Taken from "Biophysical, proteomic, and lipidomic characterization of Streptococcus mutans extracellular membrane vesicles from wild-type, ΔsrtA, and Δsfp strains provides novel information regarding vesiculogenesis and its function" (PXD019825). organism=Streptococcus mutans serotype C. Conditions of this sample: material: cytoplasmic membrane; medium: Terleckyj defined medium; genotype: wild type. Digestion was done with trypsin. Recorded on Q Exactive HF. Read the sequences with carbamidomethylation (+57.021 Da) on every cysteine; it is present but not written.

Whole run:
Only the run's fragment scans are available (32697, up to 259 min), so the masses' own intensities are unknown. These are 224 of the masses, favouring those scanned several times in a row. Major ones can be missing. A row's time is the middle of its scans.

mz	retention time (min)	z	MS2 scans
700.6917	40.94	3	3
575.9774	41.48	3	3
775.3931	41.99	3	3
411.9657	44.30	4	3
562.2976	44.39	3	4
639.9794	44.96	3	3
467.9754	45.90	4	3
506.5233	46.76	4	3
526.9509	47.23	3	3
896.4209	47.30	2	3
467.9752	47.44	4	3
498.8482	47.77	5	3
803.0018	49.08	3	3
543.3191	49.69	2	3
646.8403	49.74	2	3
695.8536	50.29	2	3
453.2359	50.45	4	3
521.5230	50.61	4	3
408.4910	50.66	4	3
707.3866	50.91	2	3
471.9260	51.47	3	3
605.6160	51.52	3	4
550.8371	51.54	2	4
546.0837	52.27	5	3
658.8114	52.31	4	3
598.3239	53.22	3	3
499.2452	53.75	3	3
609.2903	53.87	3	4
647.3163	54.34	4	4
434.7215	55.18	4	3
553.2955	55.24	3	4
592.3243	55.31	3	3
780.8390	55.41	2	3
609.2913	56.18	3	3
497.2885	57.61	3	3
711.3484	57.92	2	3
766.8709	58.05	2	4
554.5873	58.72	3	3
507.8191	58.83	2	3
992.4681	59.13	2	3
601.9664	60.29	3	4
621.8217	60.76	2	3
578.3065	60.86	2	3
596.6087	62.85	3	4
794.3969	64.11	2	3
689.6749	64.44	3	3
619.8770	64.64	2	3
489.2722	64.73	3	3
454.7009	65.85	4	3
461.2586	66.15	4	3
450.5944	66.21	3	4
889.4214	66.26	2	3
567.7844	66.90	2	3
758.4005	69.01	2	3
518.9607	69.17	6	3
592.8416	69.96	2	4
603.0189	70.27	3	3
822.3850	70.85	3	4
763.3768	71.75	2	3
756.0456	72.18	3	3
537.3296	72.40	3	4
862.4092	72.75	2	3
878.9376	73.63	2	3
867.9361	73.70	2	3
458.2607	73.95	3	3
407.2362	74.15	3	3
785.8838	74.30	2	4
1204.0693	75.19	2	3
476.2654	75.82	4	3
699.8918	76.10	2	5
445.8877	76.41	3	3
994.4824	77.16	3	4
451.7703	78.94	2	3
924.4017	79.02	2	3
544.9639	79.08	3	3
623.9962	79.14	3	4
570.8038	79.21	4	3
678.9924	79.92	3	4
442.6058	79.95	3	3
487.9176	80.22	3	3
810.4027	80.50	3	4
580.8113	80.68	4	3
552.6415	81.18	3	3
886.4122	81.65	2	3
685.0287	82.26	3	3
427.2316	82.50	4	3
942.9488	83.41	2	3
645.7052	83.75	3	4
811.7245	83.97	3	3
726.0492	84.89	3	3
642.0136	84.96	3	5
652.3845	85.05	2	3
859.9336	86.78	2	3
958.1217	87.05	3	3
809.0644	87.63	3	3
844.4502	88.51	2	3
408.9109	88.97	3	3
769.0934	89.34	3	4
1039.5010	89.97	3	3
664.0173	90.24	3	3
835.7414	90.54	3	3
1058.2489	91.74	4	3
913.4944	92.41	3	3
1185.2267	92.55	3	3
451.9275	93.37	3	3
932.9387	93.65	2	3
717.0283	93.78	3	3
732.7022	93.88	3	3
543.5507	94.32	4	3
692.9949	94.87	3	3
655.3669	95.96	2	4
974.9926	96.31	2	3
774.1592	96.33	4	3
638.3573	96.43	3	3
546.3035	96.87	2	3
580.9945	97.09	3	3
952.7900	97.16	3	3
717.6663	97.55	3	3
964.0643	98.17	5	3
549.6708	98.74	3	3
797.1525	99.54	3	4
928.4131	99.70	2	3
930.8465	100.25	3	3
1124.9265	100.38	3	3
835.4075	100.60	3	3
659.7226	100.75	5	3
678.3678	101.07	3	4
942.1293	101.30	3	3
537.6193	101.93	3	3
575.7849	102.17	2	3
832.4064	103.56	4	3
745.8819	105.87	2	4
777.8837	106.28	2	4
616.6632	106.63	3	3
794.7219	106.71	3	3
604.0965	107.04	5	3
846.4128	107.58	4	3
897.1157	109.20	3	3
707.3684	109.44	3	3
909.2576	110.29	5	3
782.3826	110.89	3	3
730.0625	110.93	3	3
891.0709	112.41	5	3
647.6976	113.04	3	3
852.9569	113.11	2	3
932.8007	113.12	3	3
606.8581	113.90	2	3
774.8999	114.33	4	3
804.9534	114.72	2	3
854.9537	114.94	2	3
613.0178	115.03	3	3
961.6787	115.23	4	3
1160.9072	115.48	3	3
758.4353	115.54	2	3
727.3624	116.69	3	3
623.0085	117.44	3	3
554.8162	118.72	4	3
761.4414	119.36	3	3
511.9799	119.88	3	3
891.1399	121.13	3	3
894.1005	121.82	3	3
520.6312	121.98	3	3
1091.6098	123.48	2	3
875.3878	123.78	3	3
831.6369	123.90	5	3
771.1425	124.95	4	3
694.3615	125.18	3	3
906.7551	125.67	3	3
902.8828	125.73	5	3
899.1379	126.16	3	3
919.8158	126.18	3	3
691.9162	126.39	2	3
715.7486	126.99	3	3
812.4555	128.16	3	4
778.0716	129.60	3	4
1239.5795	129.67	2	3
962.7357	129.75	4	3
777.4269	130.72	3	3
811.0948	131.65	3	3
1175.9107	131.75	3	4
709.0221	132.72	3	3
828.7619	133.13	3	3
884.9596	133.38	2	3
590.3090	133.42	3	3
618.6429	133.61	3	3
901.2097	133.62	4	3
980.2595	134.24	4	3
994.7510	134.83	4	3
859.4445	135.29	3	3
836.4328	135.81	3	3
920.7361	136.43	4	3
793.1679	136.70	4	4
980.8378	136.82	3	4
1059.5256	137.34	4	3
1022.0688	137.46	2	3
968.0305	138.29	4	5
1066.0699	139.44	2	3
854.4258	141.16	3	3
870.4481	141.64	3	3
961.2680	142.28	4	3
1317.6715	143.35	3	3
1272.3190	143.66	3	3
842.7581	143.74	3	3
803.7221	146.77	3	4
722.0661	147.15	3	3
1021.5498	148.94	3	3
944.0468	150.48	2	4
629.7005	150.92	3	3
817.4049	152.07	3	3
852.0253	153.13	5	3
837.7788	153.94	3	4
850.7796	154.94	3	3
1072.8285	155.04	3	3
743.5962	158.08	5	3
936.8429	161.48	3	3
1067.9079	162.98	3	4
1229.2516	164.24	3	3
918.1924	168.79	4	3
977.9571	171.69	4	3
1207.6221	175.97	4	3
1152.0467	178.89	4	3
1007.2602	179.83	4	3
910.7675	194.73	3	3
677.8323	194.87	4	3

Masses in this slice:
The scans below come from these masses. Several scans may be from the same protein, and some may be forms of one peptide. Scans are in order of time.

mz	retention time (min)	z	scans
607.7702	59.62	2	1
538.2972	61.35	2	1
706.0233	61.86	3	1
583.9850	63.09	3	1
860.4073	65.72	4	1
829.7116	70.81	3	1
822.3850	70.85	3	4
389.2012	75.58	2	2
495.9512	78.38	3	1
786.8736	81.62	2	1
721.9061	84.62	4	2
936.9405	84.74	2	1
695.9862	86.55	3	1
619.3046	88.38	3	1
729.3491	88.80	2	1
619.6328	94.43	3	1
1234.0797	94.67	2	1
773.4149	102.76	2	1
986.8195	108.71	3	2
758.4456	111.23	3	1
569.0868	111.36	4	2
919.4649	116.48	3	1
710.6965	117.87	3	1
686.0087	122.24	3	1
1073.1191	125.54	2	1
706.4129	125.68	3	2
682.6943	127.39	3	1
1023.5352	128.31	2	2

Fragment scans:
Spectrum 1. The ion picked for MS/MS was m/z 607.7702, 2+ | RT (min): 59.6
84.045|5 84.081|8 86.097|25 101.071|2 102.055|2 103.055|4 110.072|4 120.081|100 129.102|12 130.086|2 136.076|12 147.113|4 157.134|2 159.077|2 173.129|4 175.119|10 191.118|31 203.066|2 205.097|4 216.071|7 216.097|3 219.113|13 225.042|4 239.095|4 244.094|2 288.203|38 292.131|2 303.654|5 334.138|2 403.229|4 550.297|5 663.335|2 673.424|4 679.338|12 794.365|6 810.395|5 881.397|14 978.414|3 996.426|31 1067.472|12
Suggested sequence: FADSDEFDIR [99%]
Ion assignments: 84.045 = immonium E-18; 86.097 = immonium L/I; 102.055 = immonium E; 120.081 = immonium F; 175.119 = y1; 191.118 = a2; 203.066 = internal-DS; 219.113 = b2; 288.203 = y2; 334.138 = b3; 403.229 = y3; 550.297 = y4; 679.338 = y5; 794.365 = y6; 881.397 = y7; 978.414 = y8-18; 996.426 = y8; 1067.472 = y9

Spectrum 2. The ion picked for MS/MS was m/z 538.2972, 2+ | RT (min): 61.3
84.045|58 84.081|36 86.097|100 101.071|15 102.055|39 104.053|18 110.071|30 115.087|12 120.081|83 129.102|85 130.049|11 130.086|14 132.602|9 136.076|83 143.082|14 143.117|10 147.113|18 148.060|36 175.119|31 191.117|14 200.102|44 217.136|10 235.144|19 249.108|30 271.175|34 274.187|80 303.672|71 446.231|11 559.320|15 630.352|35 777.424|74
Suggested sequence: AAGVFAIGDVR [99%]
Ion assignments: 86.097 = immonium L/I; 115.087 = a2; 120.081 = immonium F; 143.082 = b2; 175.119 = y1; 200.102 = b3; 274.187 = y2; 446.231 = b5; 559.320 = y5; 630.352 = b7; 777.424 = y7

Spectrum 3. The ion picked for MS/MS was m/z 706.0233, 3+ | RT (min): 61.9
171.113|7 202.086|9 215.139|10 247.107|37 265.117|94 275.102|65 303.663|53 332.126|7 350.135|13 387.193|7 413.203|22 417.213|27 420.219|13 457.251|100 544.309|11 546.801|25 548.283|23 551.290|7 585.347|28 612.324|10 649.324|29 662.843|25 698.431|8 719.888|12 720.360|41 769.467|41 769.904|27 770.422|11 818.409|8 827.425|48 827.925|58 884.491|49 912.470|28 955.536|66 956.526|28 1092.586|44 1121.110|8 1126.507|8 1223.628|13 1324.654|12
Suggested sequence: EYGIDTLTMHADAIKPGQR [99%]
Ion assignments: 171.113 = internal-GI; 215.139 = internal-TL; 265.117 = a2; 275.102 = b2-18; 332.126 = b3-18; 350.135 = b3; 457.251 = y4; 546.801 = y10(2+); 585.347 = y5; 612.324 = y11(2+); 662.843 = y12(2+); 698.431 = y6; 769.467 = y7; 769.904 = y14(2+); 818.409 = y15-18(2+); 827.425 = y15(2+); 827.925 = y15(2+) M+1; 884.491 = y8; 912.470 = y17(2+); 955.536 = y9; 1092.586 = y10; 1223.628 = y11; 1324.654 = y12

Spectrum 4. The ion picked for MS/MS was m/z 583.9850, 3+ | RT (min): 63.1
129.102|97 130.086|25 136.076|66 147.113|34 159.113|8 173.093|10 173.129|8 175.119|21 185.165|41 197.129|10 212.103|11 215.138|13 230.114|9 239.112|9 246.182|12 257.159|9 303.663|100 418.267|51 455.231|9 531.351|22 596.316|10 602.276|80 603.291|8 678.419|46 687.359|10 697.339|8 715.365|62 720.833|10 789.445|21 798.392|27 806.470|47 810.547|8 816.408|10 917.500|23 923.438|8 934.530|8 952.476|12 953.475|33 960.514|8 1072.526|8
Suggested sequence: KQETDITQQFITAVK [99%]
Ion assignments: 129.102 = y1-18; 130.086 = y1-17; 147.113 = y1; 159.113 = y3(2+); 173.093 = internal-TA; 197.129 = internal-IT-18; 212.103 = internal-TQ-18; 215.138 = internal-IT; 230.114 = internal-TQ; 246.182 = y2; 257.159 = b2; 418.267 = y4; 531.351 = y5; 602.276 = b5; 678.419 = y6; 715.365 = b6; 789.445 = y7-17; 798.392 = b7-18; 806.470 = y7; 816.408 = b7; 917.500 = y8-17; 934.530 = y8; 1072.526 = b9

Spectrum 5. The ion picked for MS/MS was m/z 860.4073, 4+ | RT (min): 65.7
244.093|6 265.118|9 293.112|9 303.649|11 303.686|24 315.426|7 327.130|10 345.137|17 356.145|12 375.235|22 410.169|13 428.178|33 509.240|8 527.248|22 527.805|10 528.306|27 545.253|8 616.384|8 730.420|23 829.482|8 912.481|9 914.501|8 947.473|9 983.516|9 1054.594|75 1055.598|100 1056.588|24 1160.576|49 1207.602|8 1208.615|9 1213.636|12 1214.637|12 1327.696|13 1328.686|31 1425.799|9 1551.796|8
Suggested sequence: ESQTVETDQTPEEATEIIETSKIEEKGSDSK [60%]
Ion assignments: 327.130 = b3-18; 345.137 = b3; 428.178 = b4-18; 527.248 = b5-18; 545.253 = b5; 947.473 = y17(2+); 1160.576 = y21(2+); 1207.602 = y11; 1208.615 = y11 M+1

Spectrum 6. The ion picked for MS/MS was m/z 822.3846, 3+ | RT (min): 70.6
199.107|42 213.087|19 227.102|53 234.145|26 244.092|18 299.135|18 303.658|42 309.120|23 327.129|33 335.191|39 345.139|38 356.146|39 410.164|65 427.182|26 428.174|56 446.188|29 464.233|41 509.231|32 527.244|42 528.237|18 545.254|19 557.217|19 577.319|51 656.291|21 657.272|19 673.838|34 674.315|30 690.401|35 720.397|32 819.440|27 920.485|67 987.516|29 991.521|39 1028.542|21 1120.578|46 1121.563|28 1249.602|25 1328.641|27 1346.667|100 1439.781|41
Suggested sequence: ESQTVETDQTPEEATEIIETSK [99%]
Ion assignments: 199.107 = internal-TP; 227.102 = internal-PE; 234.145 = y2; 244.092 = internal-DQ; 327.129 = b3-18; 335.191 = y3; 345.139 = b3; 356.146 = internal-PEE; 427.182 = internal-PEEA; 428.174 = b4-18; 446.188 = b4; 464.233 = y4; 527.244 = b5-18; 528.237 = b5-17; 545.254 = b5; 577.319 = y5; 656.291 = b6-18; 657.272 = b6-17; 673.838 = y12(2+); 690.401 = y6; 819.440 = y7; 920.485 = y8; 991.521 = y9; 1120.578 = y10; 1249.602 = y11; 1328.641 = y12-18; 1346.667 = y12

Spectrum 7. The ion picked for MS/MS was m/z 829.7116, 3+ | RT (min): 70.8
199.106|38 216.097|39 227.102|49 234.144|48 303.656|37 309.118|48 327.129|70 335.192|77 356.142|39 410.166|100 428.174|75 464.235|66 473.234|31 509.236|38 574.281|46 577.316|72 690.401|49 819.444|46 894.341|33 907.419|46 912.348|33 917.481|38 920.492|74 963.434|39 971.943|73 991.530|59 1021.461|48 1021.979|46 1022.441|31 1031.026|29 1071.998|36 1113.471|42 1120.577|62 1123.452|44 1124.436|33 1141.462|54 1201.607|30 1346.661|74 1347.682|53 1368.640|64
Against scan 6, the neutral mass is about 21.98 Da heavier. Recurring here: that scan's y4, y5, y6, y7, y8, y9, y10 and y12.
Suggested sequence: ESQTVETDQTPEEATEIIETSK, carrying a sodium ion in place of a proton (+21.982 Da) at an undetermined site [90%]
Ion assignments: 199.106 = internal-TP; 216.097 = internal-SQ; 227.102 = internal-PE; 234.144 = y2; 327.129 = b3-18; 335.192 = y3; 356.142 = internal-PEE; 428.174 = b4-18; 464.235 = y4; 577.316 = y5; 690.401 = y6; 819.444 = y7; 894.341 = b8-18; 907.419 = y16(2+); 912.348 = b8; 920.492 = y8; 963.434 = y17-17(2+); 971.943 = y17(2+); 991.530 = y9; 1021.461 = y18(2+); 1071.998 = y19(2+); 1113.471 = a10; 1120.577 = y10; 1123.452 = b10-18; 1124.436 = b10-17; 1141.462 = b10; 1346.661 = y12

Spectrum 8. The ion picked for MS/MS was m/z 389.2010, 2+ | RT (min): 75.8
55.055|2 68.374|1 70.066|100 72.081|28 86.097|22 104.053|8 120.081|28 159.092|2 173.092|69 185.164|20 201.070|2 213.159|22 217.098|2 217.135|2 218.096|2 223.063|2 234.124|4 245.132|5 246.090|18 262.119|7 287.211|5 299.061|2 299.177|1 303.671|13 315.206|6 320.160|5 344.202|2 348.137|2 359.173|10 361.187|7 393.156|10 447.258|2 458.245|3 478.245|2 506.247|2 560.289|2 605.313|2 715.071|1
Suggested sequence: VLMNFPG [98%]
Ion assignments: 70.066 = immonium P; 72.081 = immonium V; 86.097 = immonium L/I; 104.053 = immonium M; 120.081 = immonium F; 173.092 = y2; 185.164 = a2; 213.159 = b2; 217.135 = internal-LM-28; 218.096 = internal-MN-28; 234.124 = internal-NF-28; 245.132 = internal-LM; 246.090 = internal-MN; 262.119 = internal-NF; 320.160 = y3; 344.202 = b3; 359.173 = internal-LMN; 393.156 = internal-MNF; 458.245 = b4; 506.247 = internal-LMNF; 605.313 = b5

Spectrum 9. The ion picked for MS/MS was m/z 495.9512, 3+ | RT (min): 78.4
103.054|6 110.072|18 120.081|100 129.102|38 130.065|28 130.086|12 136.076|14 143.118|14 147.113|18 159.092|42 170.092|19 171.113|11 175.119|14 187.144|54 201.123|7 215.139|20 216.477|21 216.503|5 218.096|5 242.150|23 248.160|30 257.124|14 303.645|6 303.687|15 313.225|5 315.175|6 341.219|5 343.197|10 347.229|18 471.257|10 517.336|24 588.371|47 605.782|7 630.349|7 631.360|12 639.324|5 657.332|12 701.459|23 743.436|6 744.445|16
Suggested sequence: unidentified

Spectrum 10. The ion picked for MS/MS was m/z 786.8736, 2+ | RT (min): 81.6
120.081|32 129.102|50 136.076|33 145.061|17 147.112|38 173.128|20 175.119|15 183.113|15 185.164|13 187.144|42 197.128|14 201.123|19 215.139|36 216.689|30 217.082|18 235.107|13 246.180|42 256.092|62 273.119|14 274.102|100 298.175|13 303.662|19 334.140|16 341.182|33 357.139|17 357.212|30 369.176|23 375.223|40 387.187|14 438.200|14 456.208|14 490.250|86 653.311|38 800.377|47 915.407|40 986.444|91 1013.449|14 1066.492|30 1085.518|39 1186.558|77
Suggested sequence: no peptide assigned

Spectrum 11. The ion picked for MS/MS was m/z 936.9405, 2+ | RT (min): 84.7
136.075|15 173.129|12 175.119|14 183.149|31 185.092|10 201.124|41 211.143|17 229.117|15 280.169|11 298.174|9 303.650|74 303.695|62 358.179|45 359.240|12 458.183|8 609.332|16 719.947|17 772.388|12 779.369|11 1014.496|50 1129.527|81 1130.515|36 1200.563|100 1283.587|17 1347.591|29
Suggested sequence: DISPLM[Oxidation]AN[Deamidated]GNAYSYAIR [99%]
Ion assignments: 136.075 = immonium Y; 175.119 = y1; 183.149 = internal-PL-28; 185.092 = internal-SP; 201.124 = a2; 211.143 = internal-PL; 229.117 = b2; 298.174 = internal-ISP; 358.179 = internal-PLM[Oxidation]; 359.240 = y3; 609.332 = y5; 772.388 = y6; 779.369 = y14(2+); 1014.496 = y9; 1129.527 = y10; 1200.563 = y11; 1347.591 = y12

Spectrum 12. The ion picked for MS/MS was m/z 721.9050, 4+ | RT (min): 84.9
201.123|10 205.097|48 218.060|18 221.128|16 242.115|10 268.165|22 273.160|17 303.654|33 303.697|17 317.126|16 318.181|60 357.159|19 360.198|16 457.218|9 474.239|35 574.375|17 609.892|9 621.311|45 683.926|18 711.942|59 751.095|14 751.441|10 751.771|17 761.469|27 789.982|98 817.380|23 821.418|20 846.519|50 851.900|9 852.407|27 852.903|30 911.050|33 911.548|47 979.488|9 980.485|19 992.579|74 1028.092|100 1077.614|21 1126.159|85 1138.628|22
Suggested sequence: GFIVGCPVAYELGVGFAPVRKPGKLPR [99%]
Ion assignments: 205.097 = b2; 218.060 = internal-GC; 268.165 = internal-PVA; 317.126 = internal-VGC; 318.181 = b3; 357.159 = internal-CPV; 574.375 = y10(2+); 609.892 = y11(2+); 711.942 = y13(2+); 751.095 = y21(3+); 761.469 = y14(2+); 789.982 = y15(2+); 846.519 = y16(2+); 911.050 = y17(2+); 911.548 = y17(2+) M+1; 992.579 = y18(2+); 1028.092 = y19(2+); 1077.614 = y20(2+); 1126.159 = y21(2+)
Probably mixed in: NSKGEWFLFDHNGVAVTGTVTFNGQR [z=4] - 360.198 = y3; 474.239 = y4; 621.311 = y5; 979.488 = y9

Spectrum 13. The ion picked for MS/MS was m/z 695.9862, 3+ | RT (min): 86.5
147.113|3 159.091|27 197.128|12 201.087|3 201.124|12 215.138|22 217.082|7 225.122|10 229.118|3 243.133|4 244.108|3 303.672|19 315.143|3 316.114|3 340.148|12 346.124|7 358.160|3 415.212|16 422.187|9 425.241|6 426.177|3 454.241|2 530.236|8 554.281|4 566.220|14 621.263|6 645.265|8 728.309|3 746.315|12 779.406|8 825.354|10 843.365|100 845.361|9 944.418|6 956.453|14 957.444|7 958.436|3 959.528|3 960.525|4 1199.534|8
Suggested sequence: ELDITDEAGWIPTDDHMK [99%]
Ion assignments: 147.113 = y1; 159.091 = immonium W; 201.087 = internal-EA; 201.124 = internal-LD-28; 215.138 = a2; 217.082 = internal-TD; 225.122 = b2-18; 229.118 = internal-LD; 243.133 = b2; 244.108 = internal-GW; 315.143 = internal-AGW; 316.114 = internal-DEA; 340.148 = b3-18; 346.124 = internal-TDE; 358.160 = b3; 415.212 = y3; 422.187 = y7(2+); 454.241 = internal-GWIP; 530.236 = y4; 554.281 = b5-18; 566.220 = internal-PTDDH; 645.265 = y5; 728.309 = y6-18; 746.315 = y6; 825.354 = y7-18; 843.365 = y7; 944.418 = b9; 956.453 = y8

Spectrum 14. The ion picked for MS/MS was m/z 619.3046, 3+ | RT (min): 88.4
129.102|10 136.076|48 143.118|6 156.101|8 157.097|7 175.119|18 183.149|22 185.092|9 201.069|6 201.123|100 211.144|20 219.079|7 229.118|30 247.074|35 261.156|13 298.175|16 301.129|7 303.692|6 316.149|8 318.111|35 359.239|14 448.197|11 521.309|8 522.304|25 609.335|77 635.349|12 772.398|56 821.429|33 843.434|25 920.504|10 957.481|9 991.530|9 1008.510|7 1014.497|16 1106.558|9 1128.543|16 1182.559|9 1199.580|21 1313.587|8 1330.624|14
Compared with scan 11, the neutral mass is about 16.97 Da lighter. Recurring here: scan 11's b2, y1, y3, y5, y6 and y9. Moved by the same mass: that scan's y12 to 1330.624.
Suggested sequence: DISPLMANGNAYSYAIR [99%]
Ion assignments: 136.076 = immonium Y; 157.097 = internal-SP-28; 175.119 = y1; 183.149 = internal-PL-28; 185.092 = internal-SP; 201.123 = a2; 211.144 = internal-PL; 229.118 = b2; 298.175 = internal-ISP; 316.149 = b3; 359.239 = y3; 522.304 = y4; 609.335 = y5; 772.398 = y6; 843.434 = y7; 957.481 = y8; 1014.497 = y9; 1128.543 = y10; 1182.559 = y11-17; 1199.580 = y11; 1313.587 = y12-17; 1330.624 = y12

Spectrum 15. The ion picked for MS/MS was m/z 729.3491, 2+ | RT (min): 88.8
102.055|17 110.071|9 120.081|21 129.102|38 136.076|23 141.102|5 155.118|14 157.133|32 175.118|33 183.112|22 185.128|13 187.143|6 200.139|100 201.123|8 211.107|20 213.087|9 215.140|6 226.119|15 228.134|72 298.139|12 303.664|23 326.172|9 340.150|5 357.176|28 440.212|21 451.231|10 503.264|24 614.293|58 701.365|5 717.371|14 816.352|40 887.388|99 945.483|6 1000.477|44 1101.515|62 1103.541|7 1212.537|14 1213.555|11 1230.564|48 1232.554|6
Suggested sequence: NLETIASDYFER [99%]
Ion assignments: 102.055 = immonium E; 120.081 = immonium F; 136.076 = immonium Y; 157.133 = internal-IA-28; 175.118 = y1; 185.128 = internal-IA; 187.143 = internal-TI-28; 200.139 = a2; 211.107 = b2-17; 215.140 = internal-TI; 228.134 = b2; 340.150 = b3-17; 357.176 = b3; 440.212 = b4-18; 451.231 = y3; 614.293 = y4; 816.352 = y6; 887.388 = y7; 1000.477 = y8; 1101.515 = y9; 1230.564 = y10

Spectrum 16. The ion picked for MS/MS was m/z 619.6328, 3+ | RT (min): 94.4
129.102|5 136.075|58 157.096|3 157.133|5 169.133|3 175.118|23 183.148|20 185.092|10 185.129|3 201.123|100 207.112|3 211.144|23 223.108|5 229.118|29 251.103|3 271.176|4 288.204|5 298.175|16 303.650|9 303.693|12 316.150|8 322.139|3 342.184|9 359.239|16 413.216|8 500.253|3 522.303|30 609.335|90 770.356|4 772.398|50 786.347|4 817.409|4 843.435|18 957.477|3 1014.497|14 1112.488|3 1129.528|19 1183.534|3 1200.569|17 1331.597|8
Relative to scan 14, this peptide measures about 0.98 Da heavier. The peaks in common include scan 14's y1, y3, y4, y5, y6, y7, y8 and y9. Shifted by that mass: scan 14's y10 to 1129.528, y11 to 1200.569, y12 to 1331.597.
Suggested sequence: DISPLMAN[Deamidated]GNAYSYAIR [99%]
Ion assignments: 136.075 = immonium Y; 157.096 = internal-SP-28; 157.133 = internal-AI-28; 175.118 = y1; 183.148 = internal-PL-28; 185.092 = internal-SP; 185.129 = internal-AI; 201.123 = a2; 211.144 = internal-PL; 223.108 = internal-YS-28; 229.118 = b2; 251.103 = internal-YS; 271.176 = y2-17; 288.204 = y2; 298.175 = internal-ISP; 316.150 = b3; 322.139 = internal-AYS; 342.184 = internal-PLM; 359.239 = y3; 413.216 = y7-18(2+); 522.303 = y4; 609.335 = y5; 772.398 = y6; 843.435 = y7; 957.477 = y8; 1014.497 = y9; 1129.528 = y10; 1183.534 = y11-17; 1200.569 = y11; 1331.597 = y12

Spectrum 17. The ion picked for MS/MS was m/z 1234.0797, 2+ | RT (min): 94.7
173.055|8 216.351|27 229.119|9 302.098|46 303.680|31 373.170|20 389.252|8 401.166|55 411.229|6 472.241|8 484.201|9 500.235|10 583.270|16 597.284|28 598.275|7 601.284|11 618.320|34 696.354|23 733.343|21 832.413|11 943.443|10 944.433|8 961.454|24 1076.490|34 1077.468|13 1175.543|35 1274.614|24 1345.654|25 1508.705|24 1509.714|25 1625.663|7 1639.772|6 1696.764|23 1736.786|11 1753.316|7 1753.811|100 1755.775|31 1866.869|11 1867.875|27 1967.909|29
Suggested sequence: GDEVVTIGGMYAVVDEVDNDNKK [90%]
Ion assignments: 173.055 = b2; 229.119 = internal-EV; 302.098 = b3; 373.170 = a4; 389.252 = y3; 401.166 = b4; 472.241 = a5; 500.235 = b5; 583.270 = b6-18; 601.284 = b6; 618.320 = y5; 696.354 = b7-18; 733.343 = y6; 832.413 = y7; 943.443 = y8-18; 944.433 = y8-17; 961.454 = y8; 1076.490 = y9; 1175.543 = y10; 1274.614 = y11; 1345.654 = y12; 1508.705 = y13; 1509.714 = y13 M+1; 1639.772 = y14; 1696.764 = y15; 1736.786 = y16-17; 1753.811 = y16; 1866.869 = y17; 1967.909 = y18

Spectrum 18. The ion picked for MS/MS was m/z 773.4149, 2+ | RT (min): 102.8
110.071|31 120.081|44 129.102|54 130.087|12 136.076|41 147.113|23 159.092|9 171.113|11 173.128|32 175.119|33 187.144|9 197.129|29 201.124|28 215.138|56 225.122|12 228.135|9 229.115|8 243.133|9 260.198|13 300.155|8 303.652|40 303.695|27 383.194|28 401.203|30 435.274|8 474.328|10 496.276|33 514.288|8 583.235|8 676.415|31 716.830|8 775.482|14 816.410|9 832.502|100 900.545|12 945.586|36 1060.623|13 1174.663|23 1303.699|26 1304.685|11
Suggested sequence: ELENDLGVQLFIR [99%]
Ion assignments: 120.081 = immonium F; 171.113 = internal-LG; 175.119 = y1; 215.138 = a2; 225.122 = b2-18; 228.135 = internal-VQ; 243.133 = b2; 435.274 = y3; 583.235 = b5-18; 676.415 = y5; 775.482 = y6; 832.502 = y7; 945.586 = y8; 1060.623 = y9; 1174.663 = y10; 1303.699 = y11

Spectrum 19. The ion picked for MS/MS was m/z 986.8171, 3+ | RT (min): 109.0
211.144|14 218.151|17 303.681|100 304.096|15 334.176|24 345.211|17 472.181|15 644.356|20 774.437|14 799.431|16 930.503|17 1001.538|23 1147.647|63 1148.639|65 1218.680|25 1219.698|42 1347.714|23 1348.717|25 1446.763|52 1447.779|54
Suggested sequence: no reliable match

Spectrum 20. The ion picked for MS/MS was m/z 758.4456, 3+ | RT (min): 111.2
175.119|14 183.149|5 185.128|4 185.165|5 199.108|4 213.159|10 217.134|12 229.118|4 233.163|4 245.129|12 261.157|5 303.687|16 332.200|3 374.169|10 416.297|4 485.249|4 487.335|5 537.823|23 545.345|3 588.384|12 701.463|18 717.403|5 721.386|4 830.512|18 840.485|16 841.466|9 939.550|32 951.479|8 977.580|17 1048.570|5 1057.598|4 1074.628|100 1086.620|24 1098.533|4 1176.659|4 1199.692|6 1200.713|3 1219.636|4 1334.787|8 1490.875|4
Suggested sequence: KIVLDVDGVFLPFELTAIKR [99%]
Ion assignments: 175.119 = y1; 185.128 = internal-AI; 185.165 = internal-IV-28; 213.159 = internal-IV; 217.134 = internal-PF-28; 229.118 = internal-LD; 245.129 = internal-PF; 374.169 = internal-PFE; 416.297 = y3; 487.335 = y4; 537.823 = y9(2+); 588.384 = y5; 701.463 = y6; 830.512 = y7; 840.485 = b8; 939.550 = b9; 977.580 = y8; 1057.598 = y9-17; 1074.628 = y9; 1086.620 = b10; 1199.692 = b11; 1334.787 = y11; 1490.875 = y13

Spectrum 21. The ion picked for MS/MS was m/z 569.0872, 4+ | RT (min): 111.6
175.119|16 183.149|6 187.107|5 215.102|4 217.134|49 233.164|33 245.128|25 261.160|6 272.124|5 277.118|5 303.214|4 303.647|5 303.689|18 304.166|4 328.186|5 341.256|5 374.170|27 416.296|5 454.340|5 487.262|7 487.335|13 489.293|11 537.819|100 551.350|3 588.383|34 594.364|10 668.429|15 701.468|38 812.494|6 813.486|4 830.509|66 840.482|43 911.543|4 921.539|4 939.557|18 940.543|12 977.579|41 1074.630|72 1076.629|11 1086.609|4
Same neutral mass as scan 20, in a different charge state and at about the same time. Shared peaks include that scan's y3, y4, y5, y6, y7, y8, y9 and y9(2+).
Suggested sequence: KIVLDVDGVFLPFELTAIKR [99%]
Ion assignments: 175.119 = y1; 187.107 = internal-DV-28; 215.102 = internal-DV; 217.134 = internal-PF-28; 233.164 = internal-FL-28; 245.128 = internal-PF; 261.160 = internal-FL; 272.124 = internal-VDG; 277.118 = internal-FE; 303.214 = y2; 304.166 = internal-GVF; 328.186 = internal-VLD; 341.256 = b3; 374.170 = internal-PFE; 416.296 = y3; 454.340 = b4; 487.335 = y4; 489.293 = y8(2+); 537.819 = y9(2+); 551.350 = b5-18; 588.383 = y5; 594.364 = y10(2+); 668.429 = b6; 701.468 = y6; 812.494 = y7-18; 813.486 = y7-17; 830.509 = y7; 840.482 = b8; 921.539 = b9-18; 939.557 = b9; 977.579 = y8; 1074.630 = y9

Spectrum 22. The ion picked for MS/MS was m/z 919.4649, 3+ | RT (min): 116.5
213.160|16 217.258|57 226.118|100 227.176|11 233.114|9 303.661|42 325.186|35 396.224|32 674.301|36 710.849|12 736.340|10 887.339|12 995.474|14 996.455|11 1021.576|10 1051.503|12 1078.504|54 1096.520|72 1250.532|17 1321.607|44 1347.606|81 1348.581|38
Suggested sequence: ILLVQEANGTWALPGGWCDVDQSVK [60%]
Ion assignments: 227.176 = b2; 325.186 = internal-LPGG; 674.301 = y12(2+); 995.474 = y18(2+); 1021.576 = b10-18; 1250.532 = y11; 1347.606 = y12

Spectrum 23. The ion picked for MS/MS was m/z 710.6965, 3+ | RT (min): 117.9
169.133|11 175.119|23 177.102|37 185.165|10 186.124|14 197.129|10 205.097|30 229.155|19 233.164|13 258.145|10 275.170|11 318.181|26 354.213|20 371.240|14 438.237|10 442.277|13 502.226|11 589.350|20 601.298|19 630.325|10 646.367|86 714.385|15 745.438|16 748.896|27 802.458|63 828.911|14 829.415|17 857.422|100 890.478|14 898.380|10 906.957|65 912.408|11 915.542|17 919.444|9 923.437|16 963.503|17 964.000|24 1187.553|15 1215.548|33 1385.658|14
Against scan 12, this peptide measures about 754.52 Da lighter. Shared peaks include scan 12's b2 and b3. Moved by the same mass, divided by the ion's charge: that scan's y21(2+) to 748.896 (y14(2+) here).
Suggested sequence: GFIVGCPVAYELGVGFAPVR with a sodium ion in place of a proton (+21.982 Da) (unlocalised) [90%]
Ion assignments: 169.133 = internal-PV-28; 175.119 = y1; 177.102 = a2; 186.124 = y3(2+); 197.129 = internal-PV; 205.097 = b2; 318.181 = b3; 354.213 = y3-17; 371.240 = y3; 442.277 = y4; 589.350 = y5; 646.367 = y6; 745.438 = y7; 748.896 = y14(2+); 802.458 = y8; 828.911 = y15(2+); 829.415 = y15(2+) M+1; 857.422 = y16(2+); 906.957 = y17(2+); 915.542 = y9; 963.503 = y18(2+); 964.000 = y18(2+) M+1; 1187.553 = a11; 1215.548 = b11; 1385.658 = b13

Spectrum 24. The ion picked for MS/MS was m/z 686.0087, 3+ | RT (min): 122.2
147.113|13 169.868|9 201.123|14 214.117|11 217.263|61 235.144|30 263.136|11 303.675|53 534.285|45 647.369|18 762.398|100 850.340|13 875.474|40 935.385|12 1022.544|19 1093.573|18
Suggested sequence: VYEDEDVLAFLDISQATK [99%]
Ion assignments: 147.113 = y1; 201.123 = internal-IS; 235.144 = a2; 263.136 = b2; 534.285 = y5; 647.369 = y6; 762.398 = y7; 850.340 = b7; 875.474 = y8; 1022.544 = y9; 1093.573 = y10

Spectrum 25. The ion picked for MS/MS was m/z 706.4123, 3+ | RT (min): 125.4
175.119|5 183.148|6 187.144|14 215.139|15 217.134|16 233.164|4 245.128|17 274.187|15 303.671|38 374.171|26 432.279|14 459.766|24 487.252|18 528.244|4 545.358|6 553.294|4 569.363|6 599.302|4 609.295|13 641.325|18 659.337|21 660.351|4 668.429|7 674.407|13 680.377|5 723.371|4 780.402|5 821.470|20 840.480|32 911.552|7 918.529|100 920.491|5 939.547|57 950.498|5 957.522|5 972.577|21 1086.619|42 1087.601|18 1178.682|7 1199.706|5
Relative to scan 20, the neutral mass is about 156.10 Da lighter. The peaks in common include scan 20's b8, b9, b10 and b11. Moved by the same mass: scan 20's y5 to 432.279 (y4 here), y6 to 545.358 (y5 here), y7 to 674.407 (y6 here), y8 to 821.470 (y7 here), y9 to 918.529 (y8 here).
Suggested sequence: KIVLDVDGVFLPFELTAIK [99%]
Ion assignments: 187.144 = internal-LT-28; 215.139 = internal-LT; 217.134 = internal-PF-28; 245.128 = internal-PF; 374.171 = internal-PFE; 432.279 = y4; 459.766 = y8(2+); 487.252 = internal-LPFE; 545.358 = y5; 569.363 = b5; 659.337 = internal-PFELTA; 668.429 = b6; 674.407 = y6; 821.470 = y7; 840.480 = b8; 911.552 = a9; 918.529 = y8; 939.547 = b9; 1086.619 = b10; 1178.682 = y10; 1199.706 = b11

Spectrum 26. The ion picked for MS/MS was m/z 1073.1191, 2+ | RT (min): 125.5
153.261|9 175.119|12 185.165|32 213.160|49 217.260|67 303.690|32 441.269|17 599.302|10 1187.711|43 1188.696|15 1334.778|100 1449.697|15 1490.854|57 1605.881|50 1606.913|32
Compared with scan 20, this peptide measures about 128.09 Da lighter. Shared peaks include that scan's y1, y11 and y13.
Suggested sequence: IVLDVDGVFLPFELTAIKR [90%]
Ion assignments: 175.119 = y1; 185.165 = a2; 213.160 = b2; 441.269 = b4; 1187.711 = y10; 1334.778 = y11; 1490.854 = y13; 1605.881 = y14

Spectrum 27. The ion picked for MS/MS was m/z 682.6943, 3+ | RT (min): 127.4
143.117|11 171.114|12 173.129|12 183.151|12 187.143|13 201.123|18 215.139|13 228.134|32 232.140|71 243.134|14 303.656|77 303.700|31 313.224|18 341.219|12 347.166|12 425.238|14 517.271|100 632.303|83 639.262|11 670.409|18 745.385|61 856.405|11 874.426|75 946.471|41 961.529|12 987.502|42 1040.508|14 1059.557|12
Suggested sequence: LGGIVAGCAFLIELDGLDGR [99%]
Ion assignments: 143.117 = a2; 171.114 = b2; 215.139 = internal-IE-28; 228.134 = b3; 232.140 = y2; 243.134 = internal-IE; 313.224 = a4; 341.219 = b4; 347.166 = y3; 517.271 = y5; 632.303 = y6; 745.385 = y7; 856.405 = y8-18; 874.426 = y8; 946.471 = b10; 987.502 = y9; 1059.557 = b11

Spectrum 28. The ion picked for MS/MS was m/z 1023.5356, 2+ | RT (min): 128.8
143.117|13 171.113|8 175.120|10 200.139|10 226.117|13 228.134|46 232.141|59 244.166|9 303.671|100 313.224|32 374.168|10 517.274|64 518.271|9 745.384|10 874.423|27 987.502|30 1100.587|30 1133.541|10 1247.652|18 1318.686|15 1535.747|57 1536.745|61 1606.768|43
Same neutral mass as scan 27, in a different charge state. Recurring here: scan 27's b2, b3, y2, y5, y7, y8 and y9.
Suggested sequence: LGGIVAGCAFLIELDGLDGR [99%]
Ion assignments: 143.117 = a2; 171.113 = b2; 175.120 = y1; 200.139 = a3; 228.134 = b3; 232.141 = y2; 517.274 = y5; 745.384 = y7; 874.423 = y8; 987.502 = y9; 1100.587 = y10; 1247.652 = y11; 1318.686 = y12; 1535.747 = y14; 1536.745 = y14 M+1; 1606.768 = y15

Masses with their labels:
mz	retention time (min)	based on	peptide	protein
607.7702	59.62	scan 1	FADSDEFDIR	HIT family protein (A0AAX1K104)
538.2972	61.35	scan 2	AAGVFAIGDVR	trxB
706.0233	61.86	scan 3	EYGIDTLTMHADAIKPGQR	apt
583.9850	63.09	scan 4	KQETDITQQFITAVK	LysR family transcriptional regulator (A0AAX1K4E1)
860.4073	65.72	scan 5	ESQTVETDQTPEEATEIIETSKIEEKGSDSK (uncertain)	Secreted protein (Q8DSJ6), if the peptide is right
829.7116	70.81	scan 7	ESQTVETDQTPEEATEIIETSK with a sodium ion in place of a proton (+21.982 Da); the site is not settled	Secreted protein (Q8DSJ6)
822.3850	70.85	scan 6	ESQTVETDQTPEEATEIIETSK	Secreted protein (Q8DSJ6)
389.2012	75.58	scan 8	VLMNFPG	apt
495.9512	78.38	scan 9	unlabelled	-
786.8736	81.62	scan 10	unlabelled	-
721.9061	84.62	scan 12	GFIVGCPVAYELGVGFAPVRKPGKLPR	apt
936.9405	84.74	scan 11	DISPLM[Oxidation]AN[Deamidated]GNAYSYAIR	apt
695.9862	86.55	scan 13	ELDITDEAGWIPTDDHMK	trxB
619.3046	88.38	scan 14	DISPLMANGNAYSYAIR	apt
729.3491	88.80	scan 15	NLETIASDYFER	NUDIX hydrolase (A0AAX1K3U9)
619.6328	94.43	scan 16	DISPLMAN[Deamidated]GNAYSYAIR	apt
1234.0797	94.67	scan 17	GDEVVTIGGMYAVVDEVDNDNKK	Secreted protein (Q8DSJ6)
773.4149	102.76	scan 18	ELENDLGVQLFIR	LysR family transcriptional regulator (A0AAX1K4E1)
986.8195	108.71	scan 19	unlabelled	-
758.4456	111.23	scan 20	KIVLDVDGVFLPFELTAIKR	Secreted protein (Q8DSJ6)
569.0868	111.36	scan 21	KIVLDVDGVFLPFELTAIKR	Secreted protein (Q8DSJ6)
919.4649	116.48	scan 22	ILLVQEANGTWALPGGWCDVDQSVK (uncertain)	NUDIX hydrolase (A0AAX1K3U9), if the peptide is right
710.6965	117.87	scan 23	GFIVGCPVAYELGVGFAPVR with a sodium ion in place of a proton (+21.982 Da); the site is not settled	apt
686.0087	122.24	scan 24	VYEDEDVLAFLDISQATK	HIT family protein (A0AAX1K104)
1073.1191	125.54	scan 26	IVLDVDGVFLPFELTAIKR	Secreted protein (Q8DSJ6)
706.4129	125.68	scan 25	KIVLDVDGVFLPFELTAIK	Secreted protein (Q8DSJ6)
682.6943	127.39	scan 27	LGGIVAGCAFLIELDGLDGR	apt
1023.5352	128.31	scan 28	LGGIVAGCAFLIELDGLDGR	apt

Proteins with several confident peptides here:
- Scans 1 and 24: 2 peptides of HIT family protein (IGS65_005810, A0AAX1K104). These scans cover residues 19-36 and 106-115 of its 139 residues.
- Scans 2 and 13: 2 peptides of Thioredoxin reductase (trxB, A0AAX1K1G8). These scans cover residues 245-262 and 265-275 of its 304 residues.
- Scans 3, 8, 11, 12, 14, 16, 23, 27 and 28: 6 peptides of Adenine phosphoribosyltransferase (apt, Q8DT95). These scans cover residues 22-38, 59-85, 95-113, 137-156 and 166-172 of its 172 residues.
- Scans 4 and 18: 2 peptides of LysR family transcriptional regulator (IGS65_003545, A0AAX1K4E1). These scans cover residues 38-50 and 277-291 of its 303 residues.
- Scans 6, 7, 17, 20, 21, 25 and 26: 5 peptides of Secreted protein (SMU_1787c, Q8DSJ6). These scans cover residues 40-81 and 86-107 of its 127 residues. Scan 5 may belong here too.